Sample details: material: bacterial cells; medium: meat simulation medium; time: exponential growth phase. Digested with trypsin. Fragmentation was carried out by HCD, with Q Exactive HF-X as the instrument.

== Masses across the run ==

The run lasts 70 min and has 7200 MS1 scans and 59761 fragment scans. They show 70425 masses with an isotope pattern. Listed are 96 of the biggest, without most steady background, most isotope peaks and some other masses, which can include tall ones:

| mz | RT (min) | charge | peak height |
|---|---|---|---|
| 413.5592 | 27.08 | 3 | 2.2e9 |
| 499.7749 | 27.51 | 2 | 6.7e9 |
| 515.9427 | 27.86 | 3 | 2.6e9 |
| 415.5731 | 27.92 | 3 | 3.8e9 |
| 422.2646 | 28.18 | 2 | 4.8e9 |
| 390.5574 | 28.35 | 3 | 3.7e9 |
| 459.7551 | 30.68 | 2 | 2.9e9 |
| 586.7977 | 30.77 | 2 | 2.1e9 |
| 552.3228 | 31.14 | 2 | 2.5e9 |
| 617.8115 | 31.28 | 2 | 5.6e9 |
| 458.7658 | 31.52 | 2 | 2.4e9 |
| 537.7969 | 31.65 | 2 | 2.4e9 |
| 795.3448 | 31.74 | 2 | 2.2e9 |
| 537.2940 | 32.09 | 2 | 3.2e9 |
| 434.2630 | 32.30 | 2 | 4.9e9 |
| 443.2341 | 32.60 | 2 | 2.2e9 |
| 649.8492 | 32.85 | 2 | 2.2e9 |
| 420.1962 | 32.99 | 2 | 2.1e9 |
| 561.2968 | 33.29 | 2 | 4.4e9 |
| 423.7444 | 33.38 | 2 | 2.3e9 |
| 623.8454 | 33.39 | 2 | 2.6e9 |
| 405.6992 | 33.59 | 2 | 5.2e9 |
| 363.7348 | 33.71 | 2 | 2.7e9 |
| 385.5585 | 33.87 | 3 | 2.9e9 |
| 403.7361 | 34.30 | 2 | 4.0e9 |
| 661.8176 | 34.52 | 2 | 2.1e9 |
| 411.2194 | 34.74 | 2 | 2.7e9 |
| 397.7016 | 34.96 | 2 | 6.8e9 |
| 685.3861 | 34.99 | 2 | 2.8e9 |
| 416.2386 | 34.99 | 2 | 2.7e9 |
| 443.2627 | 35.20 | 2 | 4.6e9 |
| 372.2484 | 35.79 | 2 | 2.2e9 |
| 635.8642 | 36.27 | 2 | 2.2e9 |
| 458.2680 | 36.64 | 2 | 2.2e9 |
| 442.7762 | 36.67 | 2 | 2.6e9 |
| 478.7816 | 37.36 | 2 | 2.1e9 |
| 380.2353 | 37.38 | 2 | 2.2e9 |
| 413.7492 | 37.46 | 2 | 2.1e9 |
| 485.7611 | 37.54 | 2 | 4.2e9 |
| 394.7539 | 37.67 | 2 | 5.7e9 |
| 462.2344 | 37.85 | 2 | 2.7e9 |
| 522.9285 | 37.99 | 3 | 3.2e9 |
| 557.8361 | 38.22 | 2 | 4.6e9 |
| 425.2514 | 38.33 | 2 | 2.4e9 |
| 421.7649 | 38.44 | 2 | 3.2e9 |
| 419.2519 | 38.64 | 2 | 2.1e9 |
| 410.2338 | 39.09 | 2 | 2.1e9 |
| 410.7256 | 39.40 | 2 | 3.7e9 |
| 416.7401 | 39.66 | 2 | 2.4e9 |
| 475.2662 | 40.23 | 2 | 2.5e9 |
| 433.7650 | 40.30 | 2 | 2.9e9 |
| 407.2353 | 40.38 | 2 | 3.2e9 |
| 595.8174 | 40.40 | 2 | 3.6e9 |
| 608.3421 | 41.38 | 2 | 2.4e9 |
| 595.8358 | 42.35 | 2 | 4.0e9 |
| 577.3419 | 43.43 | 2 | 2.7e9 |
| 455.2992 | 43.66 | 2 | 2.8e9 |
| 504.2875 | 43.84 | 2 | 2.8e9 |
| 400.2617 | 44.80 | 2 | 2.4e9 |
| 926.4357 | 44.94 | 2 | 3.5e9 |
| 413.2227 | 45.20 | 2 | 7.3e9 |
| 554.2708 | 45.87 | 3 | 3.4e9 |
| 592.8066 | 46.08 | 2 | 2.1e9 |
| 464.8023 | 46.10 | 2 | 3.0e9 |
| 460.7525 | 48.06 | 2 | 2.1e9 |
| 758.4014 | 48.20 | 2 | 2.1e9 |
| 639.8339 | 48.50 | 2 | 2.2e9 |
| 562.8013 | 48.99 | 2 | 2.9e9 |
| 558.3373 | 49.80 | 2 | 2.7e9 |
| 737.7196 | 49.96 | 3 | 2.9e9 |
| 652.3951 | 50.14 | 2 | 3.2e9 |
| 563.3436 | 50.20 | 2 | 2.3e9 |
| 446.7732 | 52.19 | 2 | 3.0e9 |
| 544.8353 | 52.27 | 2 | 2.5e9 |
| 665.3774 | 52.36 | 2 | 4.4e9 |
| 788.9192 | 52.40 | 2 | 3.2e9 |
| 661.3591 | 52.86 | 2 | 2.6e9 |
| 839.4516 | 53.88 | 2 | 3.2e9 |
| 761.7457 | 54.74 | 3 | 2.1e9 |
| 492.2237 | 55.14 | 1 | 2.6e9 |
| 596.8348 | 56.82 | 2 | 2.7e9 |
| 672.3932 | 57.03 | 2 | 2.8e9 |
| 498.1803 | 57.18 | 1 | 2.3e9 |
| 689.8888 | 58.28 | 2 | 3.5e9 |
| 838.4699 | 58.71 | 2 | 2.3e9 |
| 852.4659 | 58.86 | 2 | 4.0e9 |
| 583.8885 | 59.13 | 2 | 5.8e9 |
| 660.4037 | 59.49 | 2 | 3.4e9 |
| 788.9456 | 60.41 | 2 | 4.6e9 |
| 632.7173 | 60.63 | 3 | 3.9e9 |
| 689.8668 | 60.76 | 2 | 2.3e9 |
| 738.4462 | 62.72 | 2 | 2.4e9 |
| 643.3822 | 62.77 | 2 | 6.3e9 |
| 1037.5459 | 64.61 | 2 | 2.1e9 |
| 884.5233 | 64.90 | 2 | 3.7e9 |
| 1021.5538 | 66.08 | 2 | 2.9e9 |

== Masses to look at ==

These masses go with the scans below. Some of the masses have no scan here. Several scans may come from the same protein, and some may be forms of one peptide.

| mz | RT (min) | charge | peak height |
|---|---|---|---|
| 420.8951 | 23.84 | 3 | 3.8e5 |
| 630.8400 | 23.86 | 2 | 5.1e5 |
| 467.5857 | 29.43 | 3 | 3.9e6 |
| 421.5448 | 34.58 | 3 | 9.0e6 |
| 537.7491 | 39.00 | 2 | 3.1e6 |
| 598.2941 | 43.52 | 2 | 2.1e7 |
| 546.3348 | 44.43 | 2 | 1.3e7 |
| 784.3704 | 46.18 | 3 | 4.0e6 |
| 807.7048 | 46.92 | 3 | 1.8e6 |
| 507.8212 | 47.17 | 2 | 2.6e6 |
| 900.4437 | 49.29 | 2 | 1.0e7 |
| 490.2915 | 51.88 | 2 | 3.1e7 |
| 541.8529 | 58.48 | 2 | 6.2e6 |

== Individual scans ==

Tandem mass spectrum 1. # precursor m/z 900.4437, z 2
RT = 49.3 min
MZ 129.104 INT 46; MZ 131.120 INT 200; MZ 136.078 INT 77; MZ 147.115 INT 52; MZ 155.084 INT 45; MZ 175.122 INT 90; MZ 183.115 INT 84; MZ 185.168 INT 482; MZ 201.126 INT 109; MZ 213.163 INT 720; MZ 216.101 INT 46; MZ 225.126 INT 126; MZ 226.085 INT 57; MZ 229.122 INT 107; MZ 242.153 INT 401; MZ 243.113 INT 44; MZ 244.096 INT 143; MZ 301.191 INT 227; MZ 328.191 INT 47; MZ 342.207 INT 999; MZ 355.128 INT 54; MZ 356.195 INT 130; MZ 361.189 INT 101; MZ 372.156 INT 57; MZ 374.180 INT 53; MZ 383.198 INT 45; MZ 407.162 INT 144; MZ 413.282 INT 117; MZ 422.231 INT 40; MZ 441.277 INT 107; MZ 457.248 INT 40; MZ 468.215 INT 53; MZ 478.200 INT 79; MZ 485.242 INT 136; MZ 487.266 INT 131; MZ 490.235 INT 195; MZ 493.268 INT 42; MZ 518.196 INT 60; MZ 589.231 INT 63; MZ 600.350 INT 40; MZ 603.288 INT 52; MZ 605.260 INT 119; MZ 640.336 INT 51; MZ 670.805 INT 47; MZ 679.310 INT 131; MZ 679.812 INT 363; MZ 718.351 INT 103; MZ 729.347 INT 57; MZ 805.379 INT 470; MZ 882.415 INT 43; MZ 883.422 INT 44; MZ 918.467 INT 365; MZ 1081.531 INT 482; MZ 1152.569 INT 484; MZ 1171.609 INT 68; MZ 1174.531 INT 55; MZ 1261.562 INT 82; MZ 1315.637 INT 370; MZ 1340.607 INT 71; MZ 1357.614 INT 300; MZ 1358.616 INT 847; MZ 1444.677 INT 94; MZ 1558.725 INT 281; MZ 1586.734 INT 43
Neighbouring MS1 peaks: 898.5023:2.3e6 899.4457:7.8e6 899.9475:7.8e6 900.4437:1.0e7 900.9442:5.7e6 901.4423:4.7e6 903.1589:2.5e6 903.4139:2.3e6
Putative peptide: LQNEYAYLSLDEGER, almost certain, 99%
Source protein: Uncharacterized protein (BTBSAS_10172, A0A1D2LE98)
Peak identities:
- immonium Y, 136.078
- y1, 175.122
- b2-NH3, 225.126
- b2, 242.153
- b3, 356.195
- y3, 361.189
- int QNE, 372.156
- int NEY, 407.162
- a4, 457.248
- b4-NH3, 468.215
- int NEYA, 478.200
- b4, 485.242
- y4, 490.235
- y5, 605.260
- y6, 718.351
- y7, 805.379
- b7, 882.415
- b7 isotope, 883.422
- y8, 918.467
- y9, 1081.531
- y10, 1152.569
- y11, 1315.637
- y12, 1444.677
- y13, 1558.725
Likely interfering peptide: LVEVPSGTDEMFASSTK (2+, m/z 899.44): y1 147.115, b2 213.163, b3 342.207, y4 422.231, b4 441.277, y5 493.268, y6 640.336, y13 1357.614

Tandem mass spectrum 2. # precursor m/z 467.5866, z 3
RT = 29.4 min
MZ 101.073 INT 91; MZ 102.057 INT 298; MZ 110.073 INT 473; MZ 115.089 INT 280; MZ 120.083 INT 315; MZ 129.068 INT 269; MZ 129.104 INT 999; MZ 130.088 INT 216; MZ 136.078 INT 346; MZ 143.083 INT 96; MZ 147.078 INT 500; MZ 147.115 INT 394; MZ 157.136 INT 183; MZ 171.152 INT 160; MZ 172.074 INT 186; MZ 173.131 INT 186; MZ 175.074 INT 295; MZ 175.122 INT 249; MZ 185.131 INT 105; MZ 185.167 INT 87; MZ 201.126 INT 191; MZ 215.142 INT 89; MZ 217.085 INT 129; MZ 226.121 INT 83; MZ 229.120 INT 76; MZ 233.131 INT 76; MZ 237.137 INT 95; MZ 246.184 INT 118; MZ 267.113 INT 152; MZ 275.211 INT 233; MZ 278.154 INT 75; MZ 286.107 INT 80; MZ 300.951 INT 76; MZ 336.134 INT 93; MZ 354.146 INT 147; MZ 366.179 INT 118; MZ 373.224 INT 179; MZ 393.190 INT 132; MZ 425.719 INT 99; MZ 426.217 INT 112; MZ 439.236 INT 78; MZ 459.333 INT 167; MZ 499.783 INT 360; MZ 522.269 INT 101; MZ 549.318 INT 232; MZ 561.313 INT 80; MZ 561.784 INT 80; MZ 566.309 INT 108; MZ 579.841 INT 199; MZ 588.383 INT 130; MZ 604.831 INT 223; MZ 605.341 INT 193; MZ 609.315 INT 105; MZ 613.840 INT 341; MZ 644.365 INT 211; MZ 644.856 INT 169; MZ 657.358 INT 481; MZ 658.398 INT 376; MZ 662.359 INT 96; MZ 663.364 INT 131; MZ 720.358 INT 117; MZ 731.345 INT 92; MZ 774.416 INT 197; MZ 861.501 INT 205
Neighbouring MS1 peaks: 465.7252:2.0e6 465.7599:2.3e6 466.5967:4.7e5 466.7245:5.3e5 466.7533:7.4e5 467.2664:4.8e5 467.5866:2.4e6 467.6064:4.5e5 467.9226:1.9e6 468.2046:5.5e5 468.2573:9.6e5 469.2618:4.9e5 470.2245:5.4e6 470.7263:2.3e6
Putative peptide: SSEVHC[+57.0215]IEAIKK, almost certain, 99%
Source protein: MarR family transcriptional regulator (CNY62_00785, A0A1D2KIB3)
Peak identities:
- immonium E, 102.057
- immonium H, 110.073
- y1-H2O, 129.104
- y1-NH3, 130.088
- a2, 147.078
- y1, 147.115
- b2, 175.074
- y2, 275.211
- b3-H2O, 286.107
- y4, 459.333
- y8²⁺, 499.783
- y9²⁺, 549.318
- y5, 588.383
- y10-H2O²⁺, 604.831
- y10²⁺, 613.840
- y11²⁺, 657.358
- y7, 861.501

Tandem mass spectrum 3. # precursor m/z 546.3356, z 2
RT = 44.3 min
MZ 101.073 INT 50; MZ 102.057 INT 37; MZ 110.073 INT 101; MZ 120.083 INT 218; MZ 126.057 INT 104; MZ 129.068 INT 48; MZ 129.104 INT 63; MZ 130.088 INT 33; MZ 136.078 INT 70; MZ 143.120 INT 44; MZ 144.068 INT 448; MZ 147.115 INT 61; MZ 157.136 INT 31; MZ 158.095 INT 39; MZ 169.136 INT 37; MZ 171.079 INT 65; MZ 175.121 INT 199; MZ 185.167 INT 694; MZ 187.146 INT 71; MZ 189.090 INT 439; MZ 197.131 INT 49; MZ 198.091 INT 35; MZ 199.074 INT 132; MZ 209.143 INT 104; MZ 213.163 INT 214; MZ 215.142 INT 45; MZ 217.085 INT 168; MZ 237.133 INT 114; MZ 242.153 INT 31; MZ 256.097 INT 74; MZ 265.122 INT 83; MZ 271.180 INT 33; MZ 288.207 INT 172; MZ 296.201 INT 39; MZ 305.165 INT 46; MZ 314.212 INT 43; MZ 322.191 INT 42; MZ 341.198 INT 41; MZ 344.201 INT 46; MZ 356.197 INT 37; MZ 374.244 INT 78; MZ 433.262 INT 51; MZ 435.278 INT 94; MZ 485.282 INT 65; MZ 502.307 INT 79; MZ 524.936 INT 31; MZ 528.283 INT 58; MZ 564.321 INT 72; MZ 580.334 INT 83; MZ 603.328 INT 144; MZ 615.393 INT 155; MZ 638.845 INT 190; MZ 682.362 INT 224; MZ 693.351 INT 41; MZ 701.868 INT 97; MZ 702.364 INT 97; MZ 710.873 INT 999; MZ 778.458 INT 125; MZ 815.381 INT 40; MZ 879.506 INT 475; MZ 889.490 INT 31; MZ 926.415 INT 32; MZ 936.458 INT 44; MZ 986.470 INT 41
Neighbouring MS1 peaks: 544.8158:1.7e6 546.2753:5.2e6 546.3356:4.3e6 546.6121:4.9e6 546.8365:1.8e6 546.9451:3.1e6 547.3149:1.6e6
Putative peptide: VITYIQNLK, almost certain, 99%
Source protein: Nicotinate phosphoribosyltransferase (CNY62_01005, A0A1D2LI65)
Peak identities:
- immonium Q, 101.073
- y1-H2O, 129.104
- y1-NH3, 130.088
- immonium Y, 136.078
- y1, 147.115
- a2, 185.167
- b2, 213.163
- b3-H2O, 296.201
- b3, 314.212
- int IQN, 356.197
- y3, 374.244
- y4-NH3, 485.282
- y4, 502.307
- y5, 615.393
- y6, 778.458
- y7, 879.506
Likely interfering peptide: HVPVFIQEDMVGHK (3+, m/z 545.96): y3 341.198, b4 433.262, b5 580.334, y7 815.381

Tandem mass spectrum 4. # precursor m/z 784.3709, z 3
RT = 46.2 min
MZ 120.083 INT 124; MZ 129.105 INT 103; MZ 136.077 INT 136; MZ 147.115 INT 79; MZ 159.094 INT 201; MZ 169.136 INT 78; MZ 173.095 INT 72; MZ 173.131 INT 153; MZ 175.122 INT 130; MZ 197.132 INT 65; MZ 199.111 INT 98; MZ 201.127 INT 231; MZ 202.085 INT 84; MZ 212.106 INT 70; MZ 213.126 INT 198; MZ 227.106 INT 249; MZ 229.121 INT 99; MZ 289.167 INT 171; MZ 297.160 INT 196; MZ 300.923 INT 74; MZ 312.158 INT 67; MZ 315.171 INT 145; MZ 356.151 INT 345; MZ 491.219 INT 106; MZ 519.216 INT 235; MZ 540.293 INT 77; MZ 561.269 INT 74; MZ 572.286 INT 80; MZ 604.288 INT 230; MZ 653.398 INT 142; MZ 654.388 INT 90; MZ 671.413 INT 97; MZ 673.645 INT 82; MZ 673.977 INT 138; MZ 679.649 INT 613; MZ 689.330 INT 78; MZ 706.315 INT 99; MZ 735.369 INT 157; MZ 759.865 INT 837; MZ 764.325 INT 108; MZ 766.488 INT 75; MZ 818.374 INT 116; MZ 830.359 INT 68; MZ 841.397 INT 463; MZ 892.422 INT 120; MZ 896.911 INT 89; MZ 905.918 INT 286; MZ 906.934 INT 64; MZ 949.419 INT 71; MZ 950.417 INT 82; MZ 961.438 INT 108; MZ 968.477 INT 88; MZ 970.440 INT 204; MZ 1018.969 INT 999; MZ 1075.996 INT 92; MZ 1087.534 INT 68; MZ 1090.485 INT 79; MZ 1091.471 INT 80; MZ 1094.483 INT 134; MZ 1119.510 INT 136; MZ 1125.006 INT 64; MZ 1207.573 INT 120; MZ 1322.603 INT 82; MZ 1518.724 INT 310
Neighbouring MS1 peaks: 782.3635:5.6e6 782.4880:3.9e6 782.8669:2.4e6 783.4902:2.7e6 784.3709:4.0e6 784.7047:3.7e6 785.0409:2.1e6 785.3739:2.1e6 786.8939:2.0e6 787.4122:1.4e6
Putative peptide: ISNPEEYPVDLSDKC[+57.0215]WENR, almost certain, 99%
Source protein: Nicotinate phosphoribosyltransferase (CNY62_01005, A0A1D2LI65)
Peak identities:
- immonium Y, 136.077
- immonium W, 159.094
- int PV-CO, 169.136
- a2, 173.131
- y1, 175.122
- int PV, 197.132
- int PE-CO, 199.111
- b2, 201.127
- int SN, 202.085
- int NP, 212.106
- int PE, 227.106
- int DL, 229.121
- y2, 289.167
- b3-H2O, 297.160
- int PVD, 312.158
- b3, 315.171
- int PEE, 356.151
- int PEEY, 519.216
- y4, 604.288
- y16³⁺, 679.649
- y12²⁺, 759.865
- y5, 764.325
- y13²⁺, 841.397
- y6, 892.422
- y14-H2O²⁺, 896.911
- y14²⁺, 905.918
- y15-H2O²⁺, 961.438
- y15²⁺, 970.440
- y16²⁺, 1018.969
- y17²⁺, 1075.996
- y8, 1094.483
- y18²⁺, 1119.510
- y9, 1207.573
- y10, 1322.603
- y12, 1518.724
Likely interfering peptide: IGETHDGGAQMDWMEQEQER (3+, m/z 783.01): y4 561.269, y5 689.330, y6 818.374, y7 949.419

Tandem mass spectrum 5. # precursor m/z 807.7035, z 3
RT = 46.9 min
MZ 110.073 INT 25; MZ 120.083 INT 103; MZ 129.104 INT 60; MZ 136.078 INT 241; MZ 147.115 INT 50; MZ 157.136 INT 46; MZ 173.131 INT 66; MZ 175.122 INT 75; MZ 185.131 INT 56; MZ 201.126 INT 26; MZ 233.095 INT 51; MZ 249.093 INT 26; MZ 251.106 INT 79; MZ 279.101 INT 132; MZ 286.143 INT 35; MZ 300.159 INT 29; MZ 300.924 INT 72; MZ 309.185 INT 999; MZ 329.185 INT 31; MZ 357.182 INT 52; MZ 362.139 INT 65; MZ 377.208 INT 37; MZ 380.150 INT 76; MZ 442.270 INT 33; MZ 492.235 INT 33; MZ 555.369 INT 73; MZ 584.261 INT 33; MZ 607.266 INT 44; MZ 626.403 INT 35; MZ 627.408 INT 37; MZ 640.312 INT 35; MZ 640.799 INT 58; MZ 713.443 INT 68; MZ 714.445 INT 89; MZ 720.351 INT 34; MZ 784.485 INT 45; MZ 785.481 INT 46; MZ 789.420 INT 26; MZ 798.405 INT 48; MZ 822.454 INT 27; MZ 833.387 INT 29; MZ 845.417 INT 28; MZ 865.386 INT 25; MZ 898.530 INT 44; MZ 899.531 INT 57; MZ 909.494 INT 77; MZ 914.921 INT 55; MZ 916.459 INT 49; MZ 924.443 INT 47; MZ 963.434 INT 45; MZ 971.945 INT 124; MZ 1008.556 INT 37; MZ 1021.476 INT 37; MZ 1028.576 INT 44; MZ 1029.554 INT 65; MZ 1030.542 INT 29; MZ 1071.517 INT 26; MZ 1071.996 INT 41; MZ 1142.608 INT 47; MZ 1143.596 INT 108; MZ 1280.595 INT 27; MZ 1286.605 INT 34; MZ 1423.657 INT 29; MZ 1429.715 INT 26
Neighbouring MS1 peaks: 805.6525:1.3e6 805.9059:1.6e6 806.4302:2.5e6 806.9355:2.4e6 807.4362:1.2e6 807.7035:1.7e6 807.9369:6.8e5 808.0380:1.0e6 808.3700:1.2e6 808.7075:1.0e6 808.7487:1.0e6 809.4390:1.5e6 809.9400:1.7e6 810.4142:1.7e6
Putative peptide: YDTVNYNQHTNFGFIDDTEK, almost certain, 99%
Source protein: Uncharacterized protein (BTBSAS_10172, A0A1D2LE98)
Peak identities:
- immonium H, 110.073
- immonium F, 120.083
- y1-H2O, 129.104
- immonium Y, 136.078
- y1, 147.115
- a2, 251.106
- b2, 279.101
- b3-H2O, 362.139
- y3, 377.208
- b3, 380.150
- y4, 492.235
- y5, 607.266
- y6, 720.351
- y14²⁺, 833.387
- y15²⁺, 914.921
- y8, 924.443
- y16-NH3²⁺, 963.434
- y16²⁺, 971.945
- y17²⁺, 1021.476
- y9, 1071.517
- y18²⁺, 1071.996
- y11, 1286.605
- y12, 1423.657

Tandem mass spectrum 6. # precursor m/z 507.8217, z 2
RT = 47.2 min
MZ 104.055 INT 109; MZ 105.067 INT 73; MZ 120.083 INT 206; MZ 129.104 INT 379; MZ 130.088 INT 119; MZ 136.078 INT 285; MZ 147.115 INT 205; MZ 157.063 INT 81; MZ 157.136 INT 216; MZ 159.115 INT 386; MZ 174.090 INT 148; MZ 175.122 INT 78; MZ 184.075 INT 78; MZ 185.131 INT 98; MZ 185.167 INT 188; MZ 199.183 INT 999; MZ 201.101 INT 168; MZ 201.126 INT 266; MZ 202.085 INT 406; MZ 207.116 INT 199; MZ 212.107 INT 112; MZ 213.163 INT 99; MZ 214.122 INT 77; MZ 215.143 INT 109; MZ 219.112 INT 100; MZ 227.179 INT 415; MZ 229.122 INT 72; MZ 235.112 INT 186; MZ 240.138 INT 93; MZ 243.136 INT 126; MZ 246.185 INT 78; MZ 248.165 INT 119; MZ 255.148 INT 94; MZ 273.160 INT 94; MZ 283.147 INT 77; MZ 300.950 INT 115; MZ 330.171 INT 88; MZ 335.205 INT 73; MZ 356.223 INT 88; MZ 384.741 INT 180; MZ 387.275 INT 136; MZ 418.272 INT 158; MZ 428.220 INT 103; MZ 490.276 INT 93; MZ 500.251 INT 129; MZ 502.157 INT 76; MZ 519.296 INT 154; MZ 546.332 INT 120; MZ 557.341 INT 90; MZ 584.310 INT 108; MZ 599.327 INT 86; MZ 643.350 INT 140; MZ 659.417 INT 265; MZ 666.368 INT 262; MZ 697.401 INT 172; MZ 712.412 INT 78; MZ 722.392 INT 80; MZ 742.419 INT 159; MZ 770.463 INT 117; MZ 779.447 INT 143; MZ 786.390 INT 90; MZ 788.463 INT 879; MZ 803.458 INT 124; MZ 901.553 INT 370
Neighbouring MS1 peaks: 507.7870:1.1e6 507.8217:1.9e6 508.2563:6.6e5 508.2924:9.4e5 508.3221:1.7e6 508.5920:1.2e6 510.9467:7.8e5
Putative peptide: ILELQGITK, almost certain, 99%
Source protein: Elongation factor 3 (CNY62_12545, A0A1D2LU15)
Peak identities:
- y1-H2O, 129.104
- y1-NH3, 130.088
- y1, 147.115
- a2, 199.183
- y4-NH3²⁺, 201.126
- b2, 227.179
- y2, 248.165
- b3, 356.223
- y4, 418.272
- int ELQG, 428.220
- y5, 546.332
- y6, 659.417
- y7, 788.463
- y8, 901.553

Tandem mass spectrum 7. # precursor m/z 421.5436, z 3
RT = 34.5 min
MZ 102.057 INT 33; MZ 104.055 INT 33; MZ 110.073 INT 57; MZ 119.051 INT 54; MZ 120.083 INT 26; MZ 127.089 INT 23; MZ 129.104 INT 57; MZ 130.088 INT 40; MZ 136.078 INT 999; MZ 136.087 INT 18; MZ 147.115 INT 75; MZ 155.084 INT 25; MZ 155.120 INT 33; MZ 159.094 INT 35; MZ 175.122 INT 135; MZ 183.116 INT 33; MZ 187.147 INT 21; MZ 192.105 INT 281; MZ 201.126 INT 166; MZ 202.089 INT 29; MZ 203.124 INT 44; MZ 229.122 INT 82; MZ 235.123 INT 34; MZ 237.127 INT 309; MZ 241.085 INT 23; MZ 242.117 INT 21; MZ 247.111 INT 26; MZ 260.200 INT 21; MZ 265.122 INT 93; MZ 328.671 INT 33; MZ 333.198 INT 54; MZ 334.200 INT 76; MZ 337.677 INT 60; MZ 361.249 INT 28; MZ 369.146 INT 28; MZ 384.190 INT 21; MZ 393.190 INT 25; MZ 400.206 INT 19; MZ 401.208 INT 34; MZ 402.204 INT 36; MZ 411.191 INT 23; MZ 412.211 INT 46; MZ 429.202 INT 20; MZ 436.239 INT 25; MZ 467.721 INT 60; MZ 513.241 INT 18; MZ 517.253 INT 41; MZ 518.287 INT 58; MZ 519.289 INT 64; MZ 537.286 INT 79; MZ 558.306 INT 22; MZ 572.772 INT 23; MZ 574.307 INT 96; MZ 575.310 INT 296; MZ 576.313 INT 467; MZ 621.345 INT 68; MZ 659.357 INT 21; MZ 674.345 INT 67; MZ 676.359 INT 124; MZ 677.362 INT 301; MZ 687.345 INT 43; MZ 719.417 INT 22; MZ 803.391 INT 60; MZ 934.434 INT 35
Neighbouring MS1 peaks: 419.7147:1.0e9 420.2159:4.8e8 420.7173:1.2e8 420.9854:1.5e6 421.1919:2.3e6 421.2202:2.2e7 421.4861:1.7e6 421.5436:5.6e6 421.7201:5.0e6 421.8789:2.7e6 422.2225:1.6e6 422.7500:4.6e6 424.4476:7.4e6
Putative peptide: VEVMEHTNFR via the M+1 peak, highly likely, 90%
Source protein: Putative 2'-O-ribose RNA methyltransferase (yqxC, A0A1D2JWQ7)
Peak identities:
- immonium E, 102.057
- immonium M, 104.055
- immonium H, 110.073
- immonium F, 120.083
- y1, 175.122
- a2, 201.126
- b2, 229.122
- y5-H2O²⁺, 328.671
- y5²⁺, 337.677
- y6-H2O²⁺, 393.190
- y6²⁺, 402.204
- y3, 436.239
- y7²⁺, 467.721
- y8²⁺, 517.253
- y4, 537.286
- y9-H2O²⁺, 572.772
- y5, 674.345
- y6, 803.391
- y7, 934.434

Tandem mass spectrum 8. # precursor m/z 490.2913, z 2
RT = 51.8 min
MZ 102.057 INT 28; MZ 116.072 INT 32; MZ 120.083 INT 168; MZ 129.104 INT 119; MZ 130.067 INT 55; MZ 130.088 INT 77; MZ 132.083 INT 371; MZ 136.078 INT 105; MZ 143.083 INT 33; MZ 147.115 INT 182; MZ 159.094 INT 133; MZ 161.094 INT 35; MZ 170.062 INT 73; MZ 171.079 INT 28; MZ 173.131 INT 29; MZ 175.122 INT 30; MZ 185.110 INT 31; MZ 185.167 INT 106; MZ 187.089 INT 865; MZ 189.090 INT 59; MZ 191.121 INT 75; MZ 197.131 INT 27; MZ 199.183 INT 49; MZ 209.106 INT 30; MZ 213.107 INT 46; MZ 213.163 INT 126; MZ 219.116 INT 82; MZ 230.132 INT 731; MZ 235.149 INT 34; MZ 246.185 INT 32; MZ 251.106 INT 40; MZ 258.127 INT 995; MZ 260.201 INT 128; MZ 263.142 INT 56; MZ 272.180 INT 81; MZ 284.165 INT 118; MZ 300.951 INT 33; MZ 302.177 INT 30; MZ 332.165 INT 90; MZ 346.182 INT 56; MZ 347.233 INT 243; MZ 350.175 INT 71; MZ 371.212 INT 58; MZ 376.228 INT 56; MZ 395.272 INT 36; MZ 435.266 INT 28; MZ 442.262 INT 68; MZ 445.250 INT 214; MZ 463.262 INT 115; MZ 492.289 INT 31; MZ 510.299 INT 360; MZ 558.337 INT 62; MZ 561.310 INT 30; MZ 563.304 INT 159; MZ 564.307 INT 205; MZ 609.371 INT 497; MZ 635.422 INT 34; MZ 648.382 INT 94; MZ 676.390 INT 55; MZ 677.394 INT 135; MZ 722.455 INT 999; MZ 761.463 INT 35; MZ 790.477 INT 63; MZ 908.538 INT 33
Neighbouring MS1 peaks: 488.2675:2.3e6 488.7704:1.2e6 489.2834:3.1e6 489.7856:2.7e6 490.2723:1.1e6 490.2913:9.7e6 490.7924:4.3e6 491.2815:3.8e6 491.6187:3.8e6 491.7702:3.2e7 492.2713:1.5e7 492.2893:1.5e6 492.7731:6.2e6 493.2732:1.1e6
Putative peptide: AWIVYSIK, almost certain, 99%
Source protein: Uncharacterized protein (BTBSAS_10172, A0A1D2LE98)
Peak identities:
- y1-H2O, 129.104
- y1-NH3, 130.088
- immonium Y, 136.078
- y1, 147.115
- immonium W, 159.094
- int IV-CO, 185.167
- int IV, 213.163
- a2, 230.132
- int VY-CO, 235.149
- int YS, 251.106
- b2, 258.127
- y2, 260.201
- int VY, 263.142
- int VYS-H2O, 332.165
- y3, 347.233
- int VYS, 350.175
- b3, 371.212
- int IVY, 376.228
- int IVYS, 463.262
- y4-H2O, 492.289
- y4, 510.299
- y5, 609.371
- y6, 722.455
- y7, 908.538

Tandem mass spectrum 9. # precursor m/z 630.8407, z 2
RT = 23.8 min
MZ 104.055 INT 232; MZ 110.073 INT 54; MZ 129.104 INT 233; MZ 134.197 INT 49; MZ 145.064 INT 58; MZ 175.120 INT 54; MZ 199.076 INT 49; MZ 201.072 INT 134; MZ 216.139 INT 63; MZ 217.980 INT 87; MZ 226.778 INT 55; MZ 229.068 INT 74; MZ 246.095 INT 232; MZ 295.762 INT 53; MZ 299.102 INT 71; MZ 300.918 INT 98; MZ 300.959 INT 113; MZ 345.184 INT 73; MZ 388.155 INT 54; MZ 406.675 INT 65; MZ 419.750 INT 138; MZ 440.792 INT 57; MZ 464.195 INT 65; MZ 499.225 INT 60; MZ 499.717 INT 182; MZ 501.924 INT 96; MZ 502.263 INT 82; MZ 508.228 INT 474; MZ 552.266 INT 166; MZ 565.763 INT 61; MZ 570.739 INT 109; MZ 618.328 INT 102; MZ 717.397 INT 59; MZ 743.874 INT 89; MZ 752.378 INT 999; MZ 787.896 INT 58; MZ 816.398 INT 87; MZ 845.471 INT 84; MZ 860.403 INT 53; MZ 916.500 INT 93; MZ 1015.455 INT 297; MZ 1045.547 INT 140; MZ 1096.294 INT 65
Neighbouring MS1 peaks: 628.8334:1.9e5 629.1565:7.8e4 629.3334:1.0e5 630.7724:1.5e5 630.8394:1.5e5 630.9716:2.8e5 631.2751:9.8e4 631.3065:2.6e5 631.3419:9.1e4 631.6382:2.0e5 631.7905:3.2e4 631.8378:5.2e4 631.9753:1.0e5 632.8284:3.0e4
Putative peptide: SKEAQVSEQVR, highly likely, 90%
Source protein: MarR family transcriptional regulator (CNY62_00785, A0A1D2KIB3)
Peak identities:
- y1, 175.120
- b2, 216.139
- b3, 345.184
- y5, 618.328
- y6, 717.397
- y7, 845.471
- y8, 916.500
- y9, 1045.547

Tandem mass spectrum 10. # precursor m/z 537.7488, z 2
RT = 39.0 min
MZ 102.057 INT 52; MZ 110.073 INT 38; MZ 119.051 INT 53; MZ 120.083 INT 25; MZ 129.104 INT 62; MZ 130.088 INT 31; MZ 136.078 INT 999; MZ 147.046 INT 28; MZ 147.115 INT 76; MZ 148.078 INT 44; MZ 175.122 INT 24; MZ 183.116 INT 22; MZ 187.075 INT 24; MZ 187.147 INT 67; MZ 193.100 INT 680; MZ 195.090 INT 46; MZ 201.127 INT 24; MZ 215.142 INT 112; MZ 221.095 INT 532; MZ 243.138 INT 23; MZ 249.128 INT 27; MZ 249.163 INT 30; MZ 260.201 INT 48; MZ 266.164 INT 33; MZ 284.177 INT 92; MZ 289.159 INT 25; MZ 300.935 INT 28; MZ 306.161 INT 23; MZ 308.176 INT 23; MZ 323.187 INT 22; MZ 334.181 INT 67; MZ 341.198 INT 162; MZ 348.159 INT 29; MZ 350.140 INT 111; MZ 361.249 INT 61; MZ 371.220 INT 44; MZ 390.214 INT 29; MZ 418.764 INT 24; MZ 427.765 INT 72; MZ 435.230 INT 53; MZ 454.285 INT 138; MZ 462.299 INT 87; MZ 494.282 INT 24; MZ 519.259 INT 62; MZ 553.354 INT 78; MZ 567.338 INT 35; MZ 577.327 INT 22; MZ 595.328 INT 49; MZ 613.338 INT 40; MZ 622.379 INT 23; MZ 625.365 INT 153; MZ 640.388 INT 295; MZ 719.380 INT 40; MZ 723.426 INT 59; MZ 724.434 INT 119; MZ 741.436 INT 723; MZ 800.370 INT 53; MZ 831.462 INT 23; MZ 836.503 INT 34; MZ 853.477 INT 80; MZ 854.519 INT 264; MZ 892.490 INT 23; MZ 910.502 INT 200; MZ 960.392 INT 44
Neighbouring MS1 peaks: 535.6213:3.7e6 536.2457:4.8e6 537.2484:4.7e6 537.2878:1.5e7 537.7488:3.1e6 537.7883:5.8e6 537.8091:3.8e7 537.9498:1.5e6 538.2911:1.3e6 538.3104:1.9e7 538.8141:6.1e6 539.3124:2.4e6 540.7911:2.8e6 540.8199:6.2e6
Putative peptide: no peptide assigned

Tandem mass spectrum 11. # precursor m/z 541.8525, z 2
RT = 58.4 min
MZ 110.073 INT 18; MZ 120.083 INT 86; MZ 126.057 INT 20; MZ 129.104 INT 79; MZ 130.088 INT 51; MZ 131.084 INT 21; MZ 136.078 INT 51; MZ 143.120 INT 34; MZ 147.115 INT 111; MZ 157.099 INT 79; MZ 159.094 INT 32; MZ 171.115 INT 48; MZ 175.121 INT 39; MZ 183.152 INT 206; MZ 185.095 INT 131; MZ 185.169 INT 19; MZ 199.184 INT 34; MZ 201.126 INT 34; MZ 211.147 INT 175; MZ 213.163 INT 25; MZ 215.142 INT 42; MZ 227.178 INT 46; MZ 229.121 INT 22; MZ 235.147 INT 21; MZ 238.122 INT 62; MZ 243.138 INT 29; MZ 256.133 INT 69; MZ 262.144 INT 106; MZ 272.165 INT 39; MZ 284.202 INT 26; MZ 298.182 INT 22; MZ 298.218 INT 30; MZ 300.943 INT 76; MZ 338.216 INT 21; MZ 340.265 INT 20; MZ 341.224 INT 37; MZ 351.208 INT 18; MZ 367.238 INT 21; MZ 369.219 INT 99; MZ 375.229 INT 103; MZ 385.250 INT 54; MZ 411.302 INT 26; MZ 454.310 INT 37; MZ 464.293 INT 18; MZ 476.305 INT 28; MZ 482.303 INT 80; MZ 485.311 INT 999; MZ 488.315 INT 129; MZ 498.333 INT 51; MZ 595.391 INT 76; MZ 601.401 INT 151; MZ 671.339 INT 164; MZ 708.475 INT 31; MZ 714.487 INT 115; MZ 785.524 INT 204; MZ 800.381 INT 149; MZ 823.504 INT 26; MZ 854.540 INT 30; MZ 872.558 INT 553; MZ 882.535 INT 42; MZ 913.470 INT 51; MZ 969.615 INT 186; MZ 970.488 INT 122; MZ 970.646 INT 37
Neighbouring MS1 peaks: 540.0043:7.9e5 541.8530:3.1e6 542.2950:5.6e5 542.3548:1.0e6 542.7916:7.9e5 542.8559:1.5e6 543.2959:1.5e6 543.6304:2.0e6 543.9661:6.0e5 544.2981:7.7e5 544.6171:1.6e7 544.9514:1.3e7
Putative peptide: LPSALLLLDK, almost certain, 99%
Source protein: Uncharacterized protein (BTBSAS_10172, A0A1D2LE98)
Peak identities:
- y1-H2O, 129.104
- y1-NH3, 130.088
- y1, 147.115
- int PS-CO, 157.099
- a2, 183.152
- int PS, 185.095
- int LL-CO, 199.184
- int LD-CO, 201.126
- b2, 211.147
- int LL, 227.178
- int LD, 229.121
- int PSA-H2O, 238.122
- int PSA, 256.133
- y2, 262.144
- int SAL, 272.165
- b3, 298.182
- int ALL, 298.218
- int LLL, 340.265
- a4, 341.224
- b4-H2O, 351.208
- b4, 369.219
- y3, 375.229
- int SALL, 385.250
- int ALLL, 411.302
- a5, 454.310
- b5-H2O, 464.293
- y9-H2O²⁺, 476.305
- b5, 482.303
- y9²⁺, 485.311
- y4, 488.315
- b6, 595.391
- y5, 601.401
- b7, 708.475
- y6, 714.487
- y7, 785.524
- y8-H2O, 854.540
- y8, 872.558
- y9, 969.615
Likely interfering peptide: LGLEWFYR (2+, m/z 542.29): b2 171.115, y1 175.121, b3 284.202, y4 671.339, y5 800.381, y6 913.470, y7 970.488

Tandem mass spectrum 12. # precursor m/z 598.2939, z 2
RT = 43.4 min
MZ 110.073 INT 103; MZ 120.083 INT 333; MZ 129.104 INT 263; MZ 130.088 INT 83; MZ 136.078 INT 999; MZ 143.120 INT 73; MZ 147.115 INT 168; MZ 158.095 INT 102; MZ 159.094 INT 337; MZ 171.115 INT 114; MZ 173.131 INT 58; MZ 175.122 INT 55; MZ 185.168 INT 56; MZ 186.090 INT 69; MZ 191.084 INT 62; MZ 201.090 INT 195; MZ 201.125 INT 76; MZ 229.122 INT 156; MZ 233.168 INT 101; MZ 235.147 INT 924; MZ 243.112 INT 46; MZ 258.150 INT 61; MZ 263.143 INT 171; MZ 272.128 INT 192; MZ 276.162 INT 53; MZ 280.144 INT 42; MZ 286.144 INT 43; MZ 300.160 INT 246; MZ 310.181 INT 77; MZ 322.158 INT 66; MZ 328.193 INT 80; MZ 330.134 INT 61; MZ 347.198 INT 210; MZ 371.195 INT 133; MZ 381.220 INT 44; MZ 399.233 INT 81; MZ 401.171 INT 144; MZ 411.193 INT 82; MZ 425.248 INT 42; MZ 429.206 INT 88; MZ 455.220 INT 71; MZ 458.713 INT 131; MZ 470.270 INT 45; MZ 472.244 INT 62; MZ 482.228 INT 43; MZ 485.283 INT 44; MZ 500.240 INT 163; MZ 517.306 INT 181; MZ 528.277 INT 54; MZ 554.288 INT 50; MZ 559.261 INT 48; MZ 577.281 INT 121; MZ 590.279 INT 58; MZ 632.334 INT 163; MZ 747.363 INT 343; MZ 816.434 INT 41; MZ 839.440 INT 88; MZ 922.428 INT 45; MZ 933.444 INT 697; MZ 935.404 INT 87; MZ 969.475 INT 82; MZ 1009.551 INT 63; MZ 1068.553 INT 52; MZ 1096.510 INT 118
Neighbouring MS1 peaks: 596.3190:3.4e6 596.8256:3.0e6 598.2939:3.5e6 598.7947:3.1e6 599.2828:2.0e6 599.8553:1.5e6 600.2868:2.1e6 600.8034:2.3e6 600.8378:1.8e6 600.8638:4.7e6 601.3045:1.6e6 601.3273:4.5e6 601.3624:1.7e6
Putative peptide: VYWDDGIAEK, almost certain, 99%
Source protein: Nicotinate phosphoribosyltransferase (CNY62_01005, A0A1D2LI65)
Peak identities:
- y1-H2O, 129.104
- y1-NH3, 130.088
- immonium Y, 136.078
- int GI-CO, 143.120
- y1, 147.115
- immonium W, 159.094
- int GI, 171.115
- int AE, 201.090
- a2, 235.147
- y2-H2O, 258.150
- b2, 263.143
- y2, 276.162
- int DGI, 286.144
- y3, 347.198
- int GIAE, 371.195
- int DDGI, 401.171
- y8-NH3²⁺, 458.713
- y5, 517.306
- y6, 632.334
- y7, 747.363
- y8, 933.444
- y9, 1096.510

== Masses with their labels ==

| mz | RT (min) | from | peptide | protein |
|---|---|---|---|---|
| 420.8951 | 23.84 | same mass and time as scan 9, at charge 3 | SKEAQVSEQVR | MarR family transcriptional regulator (A0A1D2KIB3) |
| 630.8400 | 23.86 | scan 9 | SKEAQVSEQVR | MarR family transcriptional regulator (A0A1D2KIB3) |
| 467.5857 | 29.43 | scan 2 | SSEVHC[+57.0215]IEAIKK | MarR family transcriptional regulator (A0A1D2KIB3) |
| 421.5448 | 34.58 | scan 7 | VEVMEHTNFR via the M+1 peak | yqxC |
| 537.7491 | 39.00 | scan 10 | unknown | - |
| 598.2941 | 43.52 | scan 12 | VYWDDGIAEK | Nicotinate phosphoribosyltransferase (A0A1D2LI65) |
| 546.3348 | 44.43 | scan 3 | VITYIQNLK | Nicotinate phosphoribosyltransferase (A0A1D2LI65) |
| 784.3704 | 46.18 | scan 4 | ISNPEEYPVDLSDKC[+57.0215]WENR | Nicotinate phosphoribosyltransferase (A0A1D2LI65) |
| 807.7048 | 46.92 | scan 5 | YDTVNYNQHTNFGFIDDTEK | Uncharacterized protein (A0A1D2LE98) |
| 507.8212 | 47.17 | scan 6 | ILELQGITK | Elongation factor 3 (A0A1D2LU15) |
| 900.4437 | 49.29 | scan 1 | LQNEYAYLSLDEGER | Uncharacterized protein (A0A1D2LE98) |
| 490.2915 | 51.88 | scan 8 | AWIVYSIK | Uncharacterized protein (A0A1D2LE98) |
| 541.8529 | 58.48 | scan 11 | LPSALLLLDK | Uncharacterized protein (A0A1D2LE98) |

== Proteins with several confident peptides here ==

- Scans 1, 5, 8 and 11: 4 peptides of Uncharacterized protein (BTBSAS_10172, A0A1D2LE98). These scans cover residues 42-51, 53-72, 127-141 and 243-250 of its 258 residues.
- Scans 2 and 9: 2 peptides of MarR family transcriptional regulator (CNY62_00785, A0A1D2KIB3). These scans cover residues 2-12 and 35-46 of its 155 residues.
- Scans 3, 4 and 12: 3 peptides of Nicotinate phosphoribosyltransferase (CNY62_01005, A0A1D2LI65). These scans cover residues 24-33, 59-67 and 455-473 of its 497 residues.